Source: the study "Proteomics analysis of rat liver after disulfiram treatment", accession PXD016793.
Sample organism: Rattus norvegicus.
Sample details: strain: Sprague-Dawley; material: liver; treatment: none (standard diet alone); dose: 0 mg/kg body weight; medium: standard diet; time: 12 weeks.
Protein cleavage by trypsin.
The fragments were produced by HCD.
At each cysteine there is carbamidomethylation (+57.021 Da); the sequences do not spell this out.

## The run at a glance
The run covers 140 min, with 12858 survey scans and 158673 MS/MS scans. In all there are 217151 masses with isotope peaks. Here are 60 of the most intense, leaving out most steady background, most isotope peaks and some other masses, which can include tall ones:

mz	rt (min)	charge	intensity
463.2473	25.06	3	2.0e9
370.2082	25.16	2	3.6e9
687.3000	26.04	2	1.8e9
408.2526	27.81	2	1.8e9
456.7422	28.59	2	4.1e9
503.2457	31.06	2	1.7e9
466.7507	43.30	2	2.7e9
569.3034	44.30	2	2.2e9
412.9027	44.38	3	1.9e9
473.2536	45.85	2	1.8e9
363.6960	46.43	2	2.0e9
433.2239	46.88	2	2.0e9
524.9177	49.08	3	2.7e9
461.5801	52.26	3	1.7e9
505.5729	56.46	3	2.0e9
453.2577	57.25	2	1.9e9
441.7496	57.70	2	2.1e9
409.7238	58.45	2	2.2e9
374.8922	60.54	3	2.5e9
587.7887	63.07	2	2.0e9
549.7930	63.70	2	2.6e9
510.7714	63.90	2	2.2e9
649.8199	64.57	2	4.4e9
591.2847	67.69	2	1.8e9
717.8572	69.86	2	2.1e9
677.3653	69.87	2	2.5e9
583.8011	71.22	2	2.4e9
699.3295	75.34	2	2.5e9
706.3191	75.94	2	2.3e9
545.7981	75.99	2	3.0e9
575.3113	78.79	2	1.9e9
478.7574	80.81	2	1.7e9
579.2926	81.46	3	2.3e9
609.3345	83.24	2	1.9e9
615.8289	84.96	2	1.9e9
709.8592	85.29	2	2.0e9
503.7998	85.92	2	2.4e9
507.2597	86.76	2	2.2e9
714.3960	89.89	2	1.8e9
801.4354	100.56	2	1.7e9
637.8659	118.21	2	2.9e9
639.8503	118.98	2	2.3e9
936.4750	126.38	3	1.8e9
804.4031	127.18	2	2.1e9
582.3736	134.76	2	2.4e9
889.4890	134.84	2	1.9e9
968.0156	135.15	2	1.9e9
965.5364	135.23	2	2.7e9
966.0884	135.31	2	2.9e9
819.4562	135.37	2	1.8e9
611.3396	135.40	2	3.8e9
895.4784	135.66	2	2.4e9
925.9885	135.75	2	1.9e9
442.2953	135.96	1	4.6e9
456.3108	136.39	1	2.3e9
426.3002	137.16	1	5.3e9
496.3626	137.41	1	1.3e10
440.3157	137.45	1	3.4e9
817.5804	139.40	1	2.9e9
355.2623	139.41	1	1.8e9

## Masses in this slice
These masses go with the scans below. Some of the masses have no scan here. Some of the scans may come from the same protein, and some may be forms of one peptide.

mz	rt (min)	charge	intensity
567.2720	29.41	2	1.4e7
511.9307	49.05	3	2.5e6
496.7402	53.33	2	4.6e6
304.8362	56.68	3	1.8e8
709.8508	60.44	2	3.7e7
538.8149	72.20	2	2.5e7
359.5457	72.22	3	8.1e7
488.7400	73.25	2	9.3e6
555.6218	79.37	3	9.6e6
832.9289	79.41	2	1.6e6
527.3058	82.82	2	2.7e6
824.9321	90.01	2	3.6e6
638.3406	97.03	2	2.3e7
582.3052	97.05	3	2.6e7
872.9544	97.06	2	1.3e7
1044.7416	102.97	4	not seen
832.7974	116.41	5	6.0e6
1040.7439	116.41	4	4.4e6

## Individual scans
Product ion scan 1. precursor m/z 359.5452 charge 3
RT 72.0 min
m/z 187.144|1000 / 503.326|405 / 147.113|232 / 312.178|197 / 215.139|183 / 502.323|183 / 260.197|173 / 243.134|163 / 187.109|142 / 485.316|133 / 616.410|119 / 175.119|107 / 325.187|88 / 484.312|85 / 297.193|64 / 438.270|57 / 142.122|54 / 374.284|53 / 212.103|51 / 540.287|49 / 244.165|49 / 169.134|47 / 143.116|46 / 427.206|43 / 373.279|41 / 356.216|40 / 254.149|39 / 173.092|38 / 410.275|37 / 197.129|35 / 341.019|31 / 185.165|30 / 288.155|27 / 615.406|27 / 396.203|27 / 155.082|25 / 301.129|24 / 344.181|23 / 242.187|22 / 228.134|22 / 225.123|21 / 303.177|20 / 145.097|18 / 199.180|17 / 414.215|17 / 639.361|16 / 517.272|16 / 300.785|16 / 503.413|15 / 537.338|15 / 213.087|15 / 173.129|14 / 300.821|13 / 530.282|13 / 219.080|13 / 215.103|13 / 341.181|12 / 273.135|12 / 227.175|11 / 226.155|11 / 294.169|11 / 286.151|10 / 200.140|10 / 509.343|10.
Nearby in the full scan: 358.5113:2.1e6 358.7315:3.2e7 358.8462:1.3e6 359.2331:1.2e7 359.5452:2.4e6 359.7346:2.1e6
Matched peaks: 175.119 is y1+ +R, 312.178 is y2+ +H, 427.206 is y3+ +D, 540.287 is y4+ +I, 639.361 is y5+ +V, 155.082 is b2+ +PG, 212.103 is b3+ +G, 325.187 is b4+ +L, 438.270 is b5+ +L, 537.338 is b6+ +V, 294.169 is y2-H2O+, 297.193 is a4+, 410.275 is a5+, 509.343 is a6+
What it could be:
1) PGGLLVIDHR (confidence 0.90)

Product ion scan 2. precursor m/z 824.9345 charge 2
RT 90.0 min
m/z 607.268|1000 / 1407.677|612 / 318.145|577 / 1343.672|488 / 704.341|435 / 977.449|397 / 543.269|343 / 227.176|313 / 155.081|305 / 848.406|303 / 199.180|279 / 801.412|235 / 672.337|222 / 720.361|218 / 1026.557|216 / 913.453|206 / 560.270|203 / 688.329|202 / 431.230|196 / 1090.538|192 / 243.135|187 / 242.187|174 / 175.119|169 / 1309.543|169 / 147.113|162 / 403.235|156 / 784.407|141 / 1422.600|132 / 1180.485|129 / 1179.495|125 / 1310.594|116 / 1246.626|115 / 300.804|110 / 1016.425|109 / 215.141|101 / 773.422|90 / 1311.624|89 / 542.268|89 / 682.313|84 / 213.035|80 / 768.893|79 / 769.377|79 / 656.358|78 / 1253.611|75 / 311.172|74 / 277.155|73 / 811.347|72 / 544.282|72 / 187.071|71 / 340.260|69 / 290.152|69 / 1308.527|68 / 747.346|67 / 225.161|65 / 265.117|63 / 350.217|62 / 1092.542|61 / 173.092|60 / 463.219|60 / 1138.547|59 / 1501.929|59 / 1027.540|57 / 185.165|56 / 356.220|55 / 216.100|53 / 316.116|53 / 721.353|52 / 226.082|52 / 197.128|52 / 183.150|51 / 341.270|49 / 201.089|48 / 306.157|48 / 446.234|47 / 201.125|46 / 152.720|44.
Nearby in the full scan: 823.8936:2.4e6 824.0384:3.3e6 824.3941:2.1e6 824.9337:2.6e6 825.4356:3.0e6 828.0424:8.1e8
Matched peaks: 175.119 is y1+ +R, 306.157 is y2+ +M, 607.268 is y5+ +PGM(ox), 720.361 is y6+ +L, 848.406 is y7+ +Q, 977.449 is y8+ +E, 1090.538 is y9+ +L, 1253.611 is y10+ +Y, 1407.677 is y12+ +PG, 704.341 is y12++, 242.187 is b2+ +LK, 543.269 is y5-CH4SO+, 656.358 is y6-CH4SO+, 913.453 is y8-CH4SO+, 1246.626 is y11-CH4SO+, 1343.672 is y12-CH4SO+, 225.161 is b2-NH3+, 318.145 is PGY internal, 431.230 is PGYL internal, 463.219 is GYLE internal, 560.270 is PGYLE internal, 688.329 is PGYLEQ internal
What it could be:
1) LKPGYLEQLPGM(ox)MR (confidence 0.80)
2) LKPGYLEQLPGMM(ox)R (confidence 0.15)
Same sequence; the site is what is uncertain.

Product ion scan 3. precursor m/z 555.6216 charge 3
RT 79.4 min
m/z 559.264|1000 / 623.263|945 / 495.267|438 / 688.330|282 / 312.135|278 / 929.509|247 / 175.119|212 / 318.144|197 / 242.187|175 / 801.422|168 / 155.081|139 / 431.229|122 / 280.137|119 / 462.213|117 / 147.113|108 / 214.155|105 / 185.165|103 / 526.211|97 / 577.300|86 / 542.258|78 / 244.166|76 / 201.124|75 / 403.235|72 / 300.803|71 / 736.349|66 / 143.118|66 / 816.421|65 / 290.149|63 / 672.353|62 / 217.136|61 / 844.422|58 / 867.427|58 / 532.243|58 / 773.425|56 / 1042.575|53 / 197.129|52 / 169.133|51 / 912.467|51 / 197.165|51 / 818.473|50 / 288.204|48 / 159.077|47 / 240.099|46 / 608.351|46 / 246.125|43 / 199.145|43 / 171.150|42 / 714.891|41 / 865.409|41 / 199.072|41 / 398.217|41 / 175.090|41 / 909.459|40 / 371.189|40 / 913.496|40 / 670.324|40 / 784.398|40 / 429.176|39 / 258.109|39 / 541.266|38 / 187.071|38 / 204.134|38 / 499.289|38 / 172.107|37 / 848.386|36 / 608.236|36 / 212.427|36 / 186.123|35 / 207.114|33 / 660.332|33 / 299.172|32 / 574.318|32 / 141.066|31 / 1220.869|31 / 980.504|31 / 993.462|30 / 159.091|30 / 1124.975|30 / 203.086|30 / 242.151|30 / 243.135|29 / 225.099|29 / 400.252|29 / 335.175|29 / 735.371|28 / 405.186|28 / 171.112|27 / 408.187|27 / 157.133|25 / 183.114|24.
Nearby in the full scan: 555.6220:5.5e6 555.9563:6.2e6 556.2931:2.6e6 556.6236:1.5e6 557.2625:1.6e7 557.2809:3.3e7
Matched peaks: 175.119 is y1+ +R, 526.211 is y4+ +GM(ox)M(ox), 623.263 is y5+ +P, 312.135 is y5++, 736.349 is y6+ +L, 242.187 is b2+ +LK, 929.509 is b8+, 672.353 is b12++, 462.213 is y4-CH4SO+, 559.264 is y5-CH4SO+, 280.137 is y5-CH4SO++, 318.144 is PGY internal, 371.189 is LEQ internal, 431.229 is PGYL internal, 688.330 is PGYLEQ internal
What it could be:
1) LKPGYLEQLPGM(ox)M(ox)R (confidence 0.99)

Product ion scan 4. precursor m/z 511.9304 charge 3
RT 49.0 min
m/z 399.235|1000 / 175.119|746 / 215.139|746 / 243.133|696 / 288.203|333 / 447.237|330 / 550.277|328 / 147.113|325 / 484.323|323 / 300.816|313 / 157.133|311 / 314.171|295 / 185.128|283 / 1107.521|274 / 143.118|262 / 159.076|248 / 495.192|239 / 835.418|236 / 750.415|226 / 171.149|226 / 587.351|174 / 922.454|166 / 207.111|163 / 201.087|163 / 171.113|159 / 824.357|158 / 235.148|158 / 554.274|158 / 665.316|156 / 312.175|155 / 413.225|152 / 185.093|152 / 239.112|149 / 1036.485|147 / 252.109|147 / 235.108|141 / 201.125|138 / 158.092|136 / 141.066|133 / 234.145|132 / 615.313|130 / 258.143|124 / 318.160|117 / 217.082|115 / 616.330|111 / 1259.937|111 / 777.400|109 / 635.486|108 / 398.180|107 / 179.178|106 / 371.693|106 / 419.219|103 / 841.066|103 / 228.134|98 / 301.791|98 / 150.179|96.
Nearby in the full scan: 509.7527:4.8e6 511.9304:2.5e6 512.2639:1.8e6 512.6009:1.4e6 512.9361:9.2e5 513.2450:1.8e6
Matched peaks: 175.119 is y1+ +R, 312.175 is y2+ +H, 413.225 is y3+ +T, 550.277 is y4+ +H, 665.316 is y5+ +D, 835.418 is y7+ +GL, 922.454 is y8+ +S, 1036.485 is y9+ +N, 1107.521 is y10+ +A, 554.274 is y10++, 243.133 is b2+ +LE, 314.171 is b3+ +A, 158.092 is y1-NH3+, 215.139 is a2+, 258.143 is SGL internal
What it could be:
1) LEAIANSGLDHTHR (confidence 0.99)

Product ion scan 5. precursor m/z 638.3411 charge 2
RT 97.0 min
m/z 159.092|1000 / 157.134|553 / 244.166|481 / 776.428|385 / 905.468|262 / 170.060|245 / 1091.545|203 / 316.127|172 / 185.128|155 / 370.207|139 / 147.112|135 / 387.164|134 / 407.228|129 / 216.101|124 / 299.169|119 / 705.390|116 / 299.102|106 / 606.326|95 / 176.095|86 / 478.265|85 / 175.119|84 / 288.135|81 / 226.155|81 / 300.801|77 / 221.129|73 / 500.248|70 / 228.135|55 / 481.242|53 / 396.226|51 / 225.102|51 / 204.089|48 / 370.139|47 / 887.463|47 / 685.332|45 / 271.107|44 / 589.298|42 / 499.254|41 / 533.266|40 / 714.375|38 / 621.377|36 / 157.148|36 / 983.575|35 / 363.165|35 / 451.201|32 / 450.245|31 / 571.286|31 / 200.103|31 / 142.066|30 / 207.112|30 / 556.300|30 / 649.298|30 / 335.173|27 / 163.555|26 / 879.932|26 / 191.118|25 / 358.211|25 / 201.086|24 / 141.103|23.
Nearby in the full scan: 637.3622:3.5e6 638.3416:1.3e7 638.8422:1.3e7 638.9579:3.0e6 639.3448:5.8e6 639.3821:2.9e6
Matched peaks: 147.112 is y1+ +K, 244.166 is y2+ +P, 407.228 is y3+ +Y, 478.265 is y4+ +A, 606.326 is y5+ +Q, 705.390 is y6+ +V, 776.428 is y7+ +A, 905.468 is y8+ +E, 1091.545 is y9+ +W, 185.128 is b2+ +AI, 500.248 is b4+ +WE, 571.286 is b5+ +A, 226.155 is y2-H2O+, 589.298 is y5-NH3+, 887.463 is y8-H2O+, 157.134 is a2+, 200.103 is QA internal, 201.086 is EA internal, 228.135 is VQ internal, 288.135 is WE-CO internal, 299.169 is AVQ internal, 316.127 is WE internal, 363.165 is QAY internal, 370.207 is AVQA internal, 387.164 is WEA internal, 159.092 is W immonium
What it could be:
1) AIWEAVQAYPK (confidence 0.99)

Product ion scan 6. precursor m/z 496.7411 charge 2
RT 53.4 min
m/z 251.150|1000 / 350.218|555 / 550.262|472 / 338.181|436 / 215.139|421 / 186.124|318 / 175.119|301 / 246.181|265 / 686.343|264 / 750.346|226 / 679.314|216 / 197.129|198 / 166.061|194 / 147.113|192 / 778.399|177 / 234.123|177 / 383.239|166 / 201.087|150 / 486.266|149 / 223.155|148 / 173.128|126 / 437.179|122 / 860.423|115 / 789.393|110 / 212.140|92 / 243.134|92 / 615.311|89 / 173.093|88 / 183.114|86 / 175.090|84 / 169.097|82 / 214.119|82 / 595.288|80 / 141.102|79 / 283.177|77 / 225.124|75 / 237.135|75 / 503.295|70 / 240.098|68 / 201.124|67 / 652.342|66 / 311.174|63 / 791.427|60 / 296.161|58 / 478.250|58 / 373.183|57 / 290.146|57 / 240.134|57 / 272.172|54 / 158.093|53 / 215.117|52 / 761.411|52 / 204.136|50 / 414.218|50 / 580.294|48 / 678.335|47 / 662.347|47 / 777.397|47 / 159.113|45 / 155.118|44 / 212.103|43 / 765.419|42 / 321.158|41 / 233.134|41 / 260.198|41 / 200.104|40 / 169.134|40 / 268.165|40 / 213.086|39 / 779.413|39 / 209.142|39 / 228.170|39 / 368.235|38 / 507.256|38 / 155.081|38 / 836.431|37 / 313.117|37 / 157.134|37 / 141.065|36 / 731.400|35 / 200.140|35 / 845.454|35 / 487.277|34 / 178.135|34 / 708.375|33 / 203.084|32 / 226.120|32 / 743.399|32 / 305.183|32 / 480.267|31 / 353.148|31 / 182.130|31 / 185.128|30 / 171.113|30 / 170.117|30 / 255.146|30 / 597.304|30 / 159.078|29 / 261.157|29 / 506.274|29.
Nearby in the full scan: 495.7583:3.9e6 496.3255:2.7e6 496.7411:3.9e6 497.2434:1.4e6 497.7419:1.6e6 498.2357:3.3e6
Matched peaks: 175.119 is y1+ +R, 290.146 is y2+ +D, 437.179 is y3+ +M(ox), 550.262 is y4+ +L, 679.314 is y5+ +E, 750.346 is y6+ +A, 243.134 is b2+ +EL, 158.093 is y1-NH3+, 373.183 is y3-CH4SO+, 486.266 is y4-CH4SO+, 615.311 is y5-CH4SO+, 686.343 is y6-CH4SO+, 225.124 is b2-H2O+, 296.161 is b3-H2O+, 215.139 is a2+
What it could be:
1) ELAELM(ox)DR (confidence 0.99)

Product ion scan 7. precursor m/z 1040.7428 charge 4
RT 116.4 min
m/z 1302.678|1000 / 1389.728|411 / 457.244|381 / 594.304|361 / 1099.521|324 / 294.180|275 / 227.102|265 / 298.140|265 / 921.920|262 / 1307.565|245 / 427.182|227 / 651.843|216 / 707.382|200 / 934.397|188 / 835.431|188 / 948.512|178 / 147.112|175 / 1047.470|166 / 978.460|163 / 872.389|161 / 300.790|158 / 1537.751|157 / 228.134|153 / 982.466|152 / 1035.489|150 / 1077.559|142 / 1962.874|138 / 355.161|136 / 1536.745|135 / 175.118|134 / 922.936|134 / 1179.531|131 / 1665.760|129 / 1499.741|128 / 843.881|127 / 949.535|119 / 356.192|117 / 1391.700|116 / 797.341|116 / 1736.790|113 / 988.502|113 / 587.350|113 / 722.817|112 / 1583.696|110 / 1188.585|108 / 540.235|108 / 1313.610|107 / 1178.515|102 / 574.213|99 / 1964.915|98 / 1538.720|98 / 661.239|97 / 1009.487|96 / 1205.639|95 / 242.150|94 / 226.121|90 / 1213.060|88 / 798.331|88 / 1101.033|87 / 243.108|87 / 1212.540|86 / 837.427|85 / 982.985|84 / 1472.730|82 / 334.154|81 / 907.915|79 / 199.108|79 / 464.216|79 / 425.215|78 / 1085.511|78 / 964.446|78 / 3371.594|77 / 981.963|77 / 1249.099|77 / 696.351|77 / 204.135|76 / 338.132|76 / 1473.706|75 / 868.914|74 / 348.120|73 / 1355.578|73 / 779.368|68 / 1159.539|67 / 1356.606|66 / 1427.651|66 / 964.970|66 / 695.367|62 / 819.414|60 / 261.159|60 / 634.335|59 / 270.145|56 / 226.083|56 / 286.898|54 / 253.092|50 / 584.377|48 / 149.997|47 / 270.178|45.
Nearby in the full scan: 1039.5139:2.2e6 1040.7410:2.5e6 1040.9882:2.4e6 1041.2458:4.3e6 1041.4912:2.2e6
Matched peaks: 147.112 is y1+ +K, 294.180 is y2+ +F, 457.244 is y3+ +Y, 594.304 is y4+ +H, 707.382 is y5+ +L, 835.431 is y6+ +Q, 948.512 is y7+ +L, 1077.559 is y8+ +E, 1205.639 is y9+ +Q, 1302.678 is y10+ +P, 651.843 is y10++, 1389.728 is y11+ +S, 695.367 is y11++, 1536.745 is y12+ +M(ox), 868.914 is y14++ +AE, 981.963 is y16++ +PE, 1159.539 is y19++ +INQ, 425.215 is b4+, 540.235 is b5+ +D, 797.341 is b7+ +QE, 934.397 is b8+ +H, 1047.470 is b9+ +I, 1178.515 is b10+ +M, 1307.565 is b11+ +E, 722.817 is b12++ +H, 779.368 is b13++ +L, 843.881 is b14++ +E, 872.389 is b15++ +G, 921.920 is b16++ +V, 978.460 is b17++ +I, 1035.489 is b18++ +N, 1099.521 is b19++ +Q, 1188.585 is y9-NH3+, 270.145 is b3-H2O+, 199.108 is PE-CO internal, 227.102 is PE internal, 228.134 is IN internal, 242.150 is LQ internal, 243.108 is NQ internal, 253.092 is HD internal, 270.178 is GVI internal, 298.140 is PEA internal, 348.120 is AEM(ox) internal, 355.161 is QPE internal, 356.192 is INQ internal, 427.182 is PEAE internal, 574.213 is PEAEM(ox) internal, 982.466 is y16++ M+1, 1537.751 is y12+ M+1
What it could be:
1) STVHDQEHIMEHLEGVINQPEAEM(ox)SPQELQLHYFK (confidence 0.99)

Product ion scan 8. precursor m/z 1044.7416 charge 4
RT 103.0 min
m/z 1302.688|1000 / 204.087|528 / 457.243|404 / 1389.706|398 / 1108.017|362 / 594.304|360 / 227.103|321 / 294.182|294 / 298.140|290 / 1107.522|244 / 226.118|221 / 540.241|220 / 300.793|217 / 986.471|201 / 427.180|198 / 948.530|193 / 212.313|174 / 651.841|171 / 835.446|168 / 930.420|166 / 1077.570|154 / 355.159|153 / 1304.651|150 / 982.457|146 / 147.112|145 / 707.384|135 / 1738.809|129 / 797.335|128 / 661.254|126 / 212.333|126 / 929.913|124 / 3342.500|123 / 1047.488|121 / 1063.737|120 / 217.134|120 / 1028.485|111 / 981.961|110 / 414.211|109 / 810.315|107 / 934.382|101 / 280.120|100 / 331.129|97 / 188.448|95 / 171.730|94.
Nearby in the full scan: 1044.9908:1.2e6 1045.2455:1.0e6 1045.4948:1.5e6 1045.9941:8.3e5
Compared with scan 7, this peptide measures about 16.00 Da heavier. The peaks in common include that scan's y5+, y6+, y7+, y8+, y10+, y10++, y11+ and y16++. Moved by the same mass, divided by the ion's charge: that scan's b16++ to 929.913, b17++ to 986.471, b19++ to 1107.522.
Matched peaks: 147.112 is y1+ +K, 294.182 is y2+ +F, 457.243 is y3+ +Y, 594.304 is y4+ +H, 707.384 is y5+ +L, 835.446 is y6+ +Q, 948.530 is y7+ +L, 1077.570 is y8+ +E, 1302.688 is y10+ +PQ, 651.841 is y10++, 1389.706 is y11+ +S, 981.961 is y16++, 540.241 is b5+, 797.335 is b7+ +QE, 1047.488 is b9+ +HI, 929.913 is b16++, 986.471 is b17++ +I, 1107.522 is b19++ +NQ, 226.118 is QP internal, 227.103 is PE internal, 298.140 is PEA internal, 355.159 is QPE internal, 414.211 is LHY internal, 427.180 is PEAE internal, 661.254 is PEAEM(ox)S internal, 930.420 is b16++ M+1, 982.457 is y16++ M+1, 1108.017 is b19++ M+1
What it could be:
1) STVHDQEHIM(ox)EHLEGVINQPEAEM(ox)SPQELQLHYFK (confidence 0.90)

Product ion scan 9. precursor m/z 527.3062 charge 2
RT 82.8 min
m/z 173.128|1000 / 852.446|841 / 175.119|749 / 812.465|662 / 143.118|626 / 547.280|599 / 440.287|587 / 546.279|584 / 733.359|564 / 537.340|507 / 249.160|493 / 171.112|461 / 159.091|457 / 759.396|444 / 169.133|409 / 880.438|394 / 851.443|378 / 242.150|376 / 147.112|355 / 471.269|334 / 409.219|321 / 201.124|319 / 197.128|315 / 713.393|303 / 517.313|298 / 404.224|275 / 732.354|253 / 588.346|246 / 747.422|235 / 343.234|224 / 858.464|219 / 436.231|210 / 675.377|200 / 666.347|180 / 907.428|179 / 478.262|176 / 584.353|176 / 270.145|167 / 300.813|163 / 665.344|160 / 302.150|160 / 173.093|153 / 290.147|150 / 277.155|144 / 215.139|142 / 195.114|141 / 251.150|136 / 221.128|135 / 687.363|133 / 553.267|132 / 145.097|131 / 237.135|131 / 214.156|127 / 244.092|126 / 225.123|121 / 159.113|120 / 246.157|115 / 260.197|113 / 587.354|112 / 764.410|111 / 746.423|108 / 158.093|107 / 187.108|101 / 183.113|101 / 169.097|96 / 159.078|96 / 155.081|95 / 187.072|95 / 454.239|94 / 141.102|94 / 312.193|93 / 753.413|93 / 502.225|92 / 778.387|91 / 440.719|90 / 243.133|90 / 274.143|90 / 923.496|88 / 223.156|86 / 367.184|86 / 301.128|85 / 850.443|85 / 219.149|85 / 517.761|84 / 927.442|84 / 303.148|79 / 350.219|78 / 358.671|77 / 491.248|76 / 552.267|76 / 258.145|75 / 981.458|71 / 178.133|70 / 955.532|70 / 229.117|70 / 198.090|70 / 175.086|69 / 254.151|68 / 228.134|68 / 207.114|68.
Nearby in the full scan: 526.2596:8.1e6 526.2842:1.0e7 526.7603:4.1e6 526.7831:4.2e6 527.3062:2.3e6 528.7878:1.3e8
Matched peaks: 175.119 is y1+ +R, 246.157 is y2+ +A, 471.269 is y5+ +PAG, 584.353 is y6+ +L, 713.393 is y7+ +E, 812.465 is y8+ +V, 242.150 is b2+ +LQ, 158.093 is y1-NH3+, 454.239 is y5-NH3+, 923.496 is y9-NH3+, 225.123 is b2-NH3+, 214.156 is a2+
What it could be:
1) LQVELPAGAR (confidence 0.99)

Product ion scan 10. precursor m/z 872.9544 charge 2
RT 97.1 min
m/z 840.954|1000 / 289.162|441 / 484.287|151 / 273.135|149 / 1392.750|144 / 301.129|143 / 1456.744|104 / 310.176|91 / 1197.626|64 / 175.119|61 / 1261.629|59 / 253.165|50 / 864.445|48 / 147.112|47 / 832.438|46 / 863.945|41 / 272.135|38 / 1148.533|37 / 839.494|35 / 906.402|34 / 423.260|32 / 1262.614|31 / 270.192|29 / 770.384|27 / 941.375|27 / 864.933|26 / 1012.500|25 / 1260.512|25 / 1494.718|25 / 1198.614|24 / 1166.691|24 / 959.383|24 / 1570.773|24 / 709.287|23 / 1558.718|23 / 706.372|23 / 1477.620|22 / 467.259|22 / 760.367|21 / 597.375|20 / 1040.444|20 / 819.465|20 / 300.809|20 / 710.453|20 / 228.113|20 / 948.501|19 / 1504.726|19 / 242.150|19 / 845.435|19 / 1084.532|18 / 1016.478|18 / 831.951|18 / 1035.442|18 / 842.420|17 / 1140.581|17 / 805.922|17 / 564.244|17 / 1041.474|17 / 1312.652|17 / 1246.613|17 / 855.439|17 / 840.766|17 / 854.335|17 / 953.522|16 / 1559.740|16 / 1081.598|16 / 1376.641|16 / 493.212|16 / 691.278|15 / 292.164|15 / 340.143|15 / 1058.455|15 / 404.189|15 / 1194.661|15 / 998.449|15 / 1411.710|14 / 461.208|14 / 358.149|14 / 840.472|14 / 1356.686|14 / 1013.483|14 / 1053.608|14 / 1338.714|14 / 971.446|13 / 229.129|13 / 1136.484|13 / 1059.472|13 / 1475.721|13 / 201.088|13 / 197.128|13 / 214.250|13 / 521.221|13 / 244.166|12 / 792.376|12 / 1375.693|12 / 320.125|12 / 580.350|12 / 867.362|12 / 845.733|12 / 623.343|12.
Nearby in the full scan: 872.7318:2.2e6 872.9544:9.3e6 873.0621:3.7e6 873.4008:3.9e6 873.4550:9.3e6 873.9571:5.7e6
Matched peaks: 175.119 is y1+ +R, 289.162 is y2+ +N, 404.189 is y3+ +D, 792.376 is y6+ +QLM(ox), 906.402 is y7+ +N, 1035.442 is y8+ +E, 1148.533 is y9+ +L, 1261.629 is y10+ +I, 1376.641 is y11+ +D, 1475.721 is y12+ +V, 270.192 is b2+ +IR, 484.287 is b4+ +VD, 597.375 is b5+ +I, 710.453 is b6+ +L, 839.494 is b7+ +E, 1081.598 is b9+ +NQ, 1194.661 is b10+ +L, 1456.744 is b12+ +M(ox)D, 1570.773 is b13+ +N, 272.135 is y2-NH3+, 971.446 is y8-CH4SO+, 1084.532 is y9-CH4SO+, 1197.626 is y10-CH4SO+, 1312.652 is y11-CH4SO+, 1411.710 is y12-CH4SO+, 253.165 is b2-NH3+, 467.259 is b4-NH3+, 580.350 is b5-NH3+, 1392.750 is b12-CH4SO+, 1053.608 is a9+, 1166.691 is a10+, 840.954 is prec-CH4SO++, 863.945 is prec-H2O++, 864.445 is prec-NH3++
What it could be:
1) IRVDILENQLM(ox)DNR (confidence 0.99)
Probably co-isolated: HYGYTSYSVSDSEKEIM(ox)AEIYK [z=3] - 147.112 is y1+, 301.129 is b2+, 310.176 is y2+, 358.149 is b3+, 423.260 is y3+, 623.343 is y5+, 959.383 is b8+, 1012.500 is y8+, 1058.455 is b9+, 1260.512 is b11+, 1558.718 is y13+

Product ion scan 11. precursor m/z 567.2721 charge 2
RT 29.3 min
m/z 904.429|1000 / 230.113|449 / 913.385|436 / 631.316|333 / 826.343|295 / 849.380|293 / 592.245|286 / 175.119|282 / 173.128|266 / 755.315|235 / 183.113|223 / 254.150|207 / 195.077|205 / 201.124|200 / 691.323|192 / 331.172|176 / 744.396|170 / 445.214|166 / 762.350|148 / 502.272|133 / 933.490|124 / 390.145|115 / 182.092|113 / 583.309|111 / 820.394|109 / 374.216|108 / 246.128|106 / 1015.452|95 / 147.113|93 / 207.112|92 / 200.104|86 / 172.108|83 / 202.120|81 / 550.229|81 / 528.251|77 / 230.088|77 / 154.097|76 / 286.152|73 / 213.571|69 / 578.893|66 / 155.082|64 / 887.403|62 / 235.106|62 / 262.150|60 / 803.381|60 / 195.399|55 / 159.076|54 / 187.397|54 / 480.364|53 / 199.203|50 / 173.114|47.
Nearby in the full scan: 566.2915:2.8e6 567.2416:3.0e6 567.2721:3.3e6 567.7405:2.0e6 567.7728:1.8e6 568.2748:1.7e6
Matched peaks: 175.119 is y1+ +R, 374.216 is y3+ +AQ, 502.272 is y4+ +Q, 631.316 is y5+ +E, 744.396 is y6+ +L, 904.429 is y7+ +C, 230.113 is b2+ +TQ, 390.145 is b3+ +C, 286.152 is y2-NH3+, 887.403 is y7-NH3+, 1015.452 is y8-NH3+, 202.120 is a2+
What it could be:
1) TQCLEQAQR (confidence 0.99)

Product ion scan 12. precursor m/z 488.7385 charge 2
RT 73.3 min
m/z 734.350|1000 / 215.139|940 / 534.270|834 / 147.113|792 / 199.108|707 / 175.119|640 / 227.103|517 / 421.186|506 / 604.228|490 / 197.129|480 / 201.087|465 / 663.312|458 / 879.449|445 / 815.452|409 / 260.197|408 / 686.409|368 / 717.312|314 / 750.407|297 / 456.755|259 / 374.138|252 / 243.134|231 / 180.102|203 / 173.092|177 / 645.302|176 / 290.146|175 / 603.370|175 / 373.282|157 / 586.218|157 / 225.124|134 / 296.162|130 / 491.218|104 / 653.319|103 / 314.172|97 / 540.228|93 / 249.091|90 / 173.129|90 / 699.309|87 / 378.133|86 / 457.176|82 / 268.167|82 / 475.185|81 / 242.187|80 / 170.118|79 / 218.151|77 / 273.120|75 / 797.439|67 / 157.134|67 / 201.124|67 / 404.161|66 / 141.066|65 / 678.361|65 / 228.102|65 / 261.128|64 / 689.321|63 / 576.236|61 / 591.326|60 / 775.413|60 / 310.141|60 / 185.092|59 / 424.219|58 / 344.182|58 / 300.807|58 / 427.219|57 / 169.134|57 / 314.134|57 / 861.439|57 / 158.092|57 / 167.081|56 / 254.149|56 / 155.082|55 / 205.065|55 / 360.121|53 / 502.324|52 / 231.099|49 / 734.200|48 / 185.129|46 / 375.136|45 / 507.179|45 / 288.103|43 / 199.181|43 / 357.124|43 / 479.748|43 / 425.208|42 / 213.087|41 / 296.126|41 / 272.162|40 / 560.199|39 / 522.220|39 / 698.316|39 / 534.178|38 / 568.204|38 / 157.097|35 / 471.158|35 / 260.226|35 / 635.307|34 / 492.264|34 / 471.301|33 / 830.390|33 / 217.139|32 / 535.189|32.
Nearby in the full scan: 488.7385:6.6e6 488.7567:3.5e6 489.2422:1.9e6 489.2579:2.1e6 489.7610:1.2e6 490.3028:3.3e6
Compared with scan 6, the neutral mass is about 16.01 Da lighter. The peaks in common include scan 6's b2+, y1+ and y2+. Shifted by that mass: scan 6's y4+ to 534.270, y5+ to 663.312, y6+ to 734.350.
Matched peaks: 175.119 is y1+ +R, 290.146 is y2+ +D, 421.186 is y3+ +M, 534.270 is y4+ +L, 663.312 is y5+ +E, 734.350 is y6+ +A, 424.219 is y7++ +L, 243.134 is b2+ +EL, 314.172 is b3+ +A, 158.092 is y1-NH3+, 273.120 is y2-NH3+, 404.161 is y3-NH3+, 645.302 is y5-H2O+, 225.124 is b2-H2O+, 296.162 is b3-H2O+, 215.139 is a2+
What it could be:
1) ELAELMDR (confidence 0.90)

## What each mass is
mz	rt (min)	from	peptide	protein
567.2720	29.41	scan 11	TQCLEQAQR	Soat2
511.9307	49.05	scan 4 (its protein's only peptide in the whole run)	LEAIANSGLDHTHR	Slc44a1 (rests on one peptide)
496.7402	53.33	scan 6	ELAELM(ox)DR	Soat2
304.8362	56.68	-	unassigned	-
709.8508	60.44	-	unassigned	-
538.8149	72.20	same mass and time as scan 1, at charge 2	PGGLLVIDHR	Gnmt
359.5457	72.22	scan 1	PGGLLVIDHR	Gnmt
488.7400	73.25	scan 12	ELAELMDR	Soat2
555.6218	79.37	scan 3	LKPGYLEQLPGM(ox)M(ox)R	Gstm7
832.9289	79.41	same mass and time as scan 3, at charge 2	LKPGYLEQLPGM(ox)M(ox)R	Gstm7
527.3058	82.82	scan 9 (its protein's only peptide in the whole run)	LQVELPAGAR	Antkmt (rests on one peptide)
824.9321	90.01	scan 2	LKPGYLEQLPGM(ox)MR (site uncertain)	Gstm7
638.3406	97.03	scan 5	AIWEAVQAYPK	Soat2
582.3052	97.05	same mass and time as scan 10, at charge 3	IRVDILENQLM(ox)DNR	Gstm7
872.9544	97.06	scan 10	IRVDILENQLM(ox)DNR	Gstm7
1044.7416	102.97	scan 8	STVHDQEHIM(ox)EHLEGVINQPEAEM(ox)SPQELQLHYFK	Mcfd2
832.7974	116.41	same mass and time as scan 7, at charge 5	STVHDQEHIMEHLEGVINQPEAEM(ox)SPQELQLHYFK	Mcfd2
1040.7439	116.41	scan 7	STVHDQEHIMEHLEGVINQPEAEM(ox)SPQELQLHYFK	Mcfd2

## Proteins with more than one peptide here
- Scans 2, 3 and 10: 2 peptides of Glutathione S-transferase Mu 7 (Gstm7, P08009). These scans cover residues 95-108 and 123-136 of its 218 residues.
- Scans 5, 6, 11 and 12: 3 peptides of Sterol O-acyltransferase 2 (Soat2, Q7TQM4). These scans cover residues 48-75 of its 524 residues.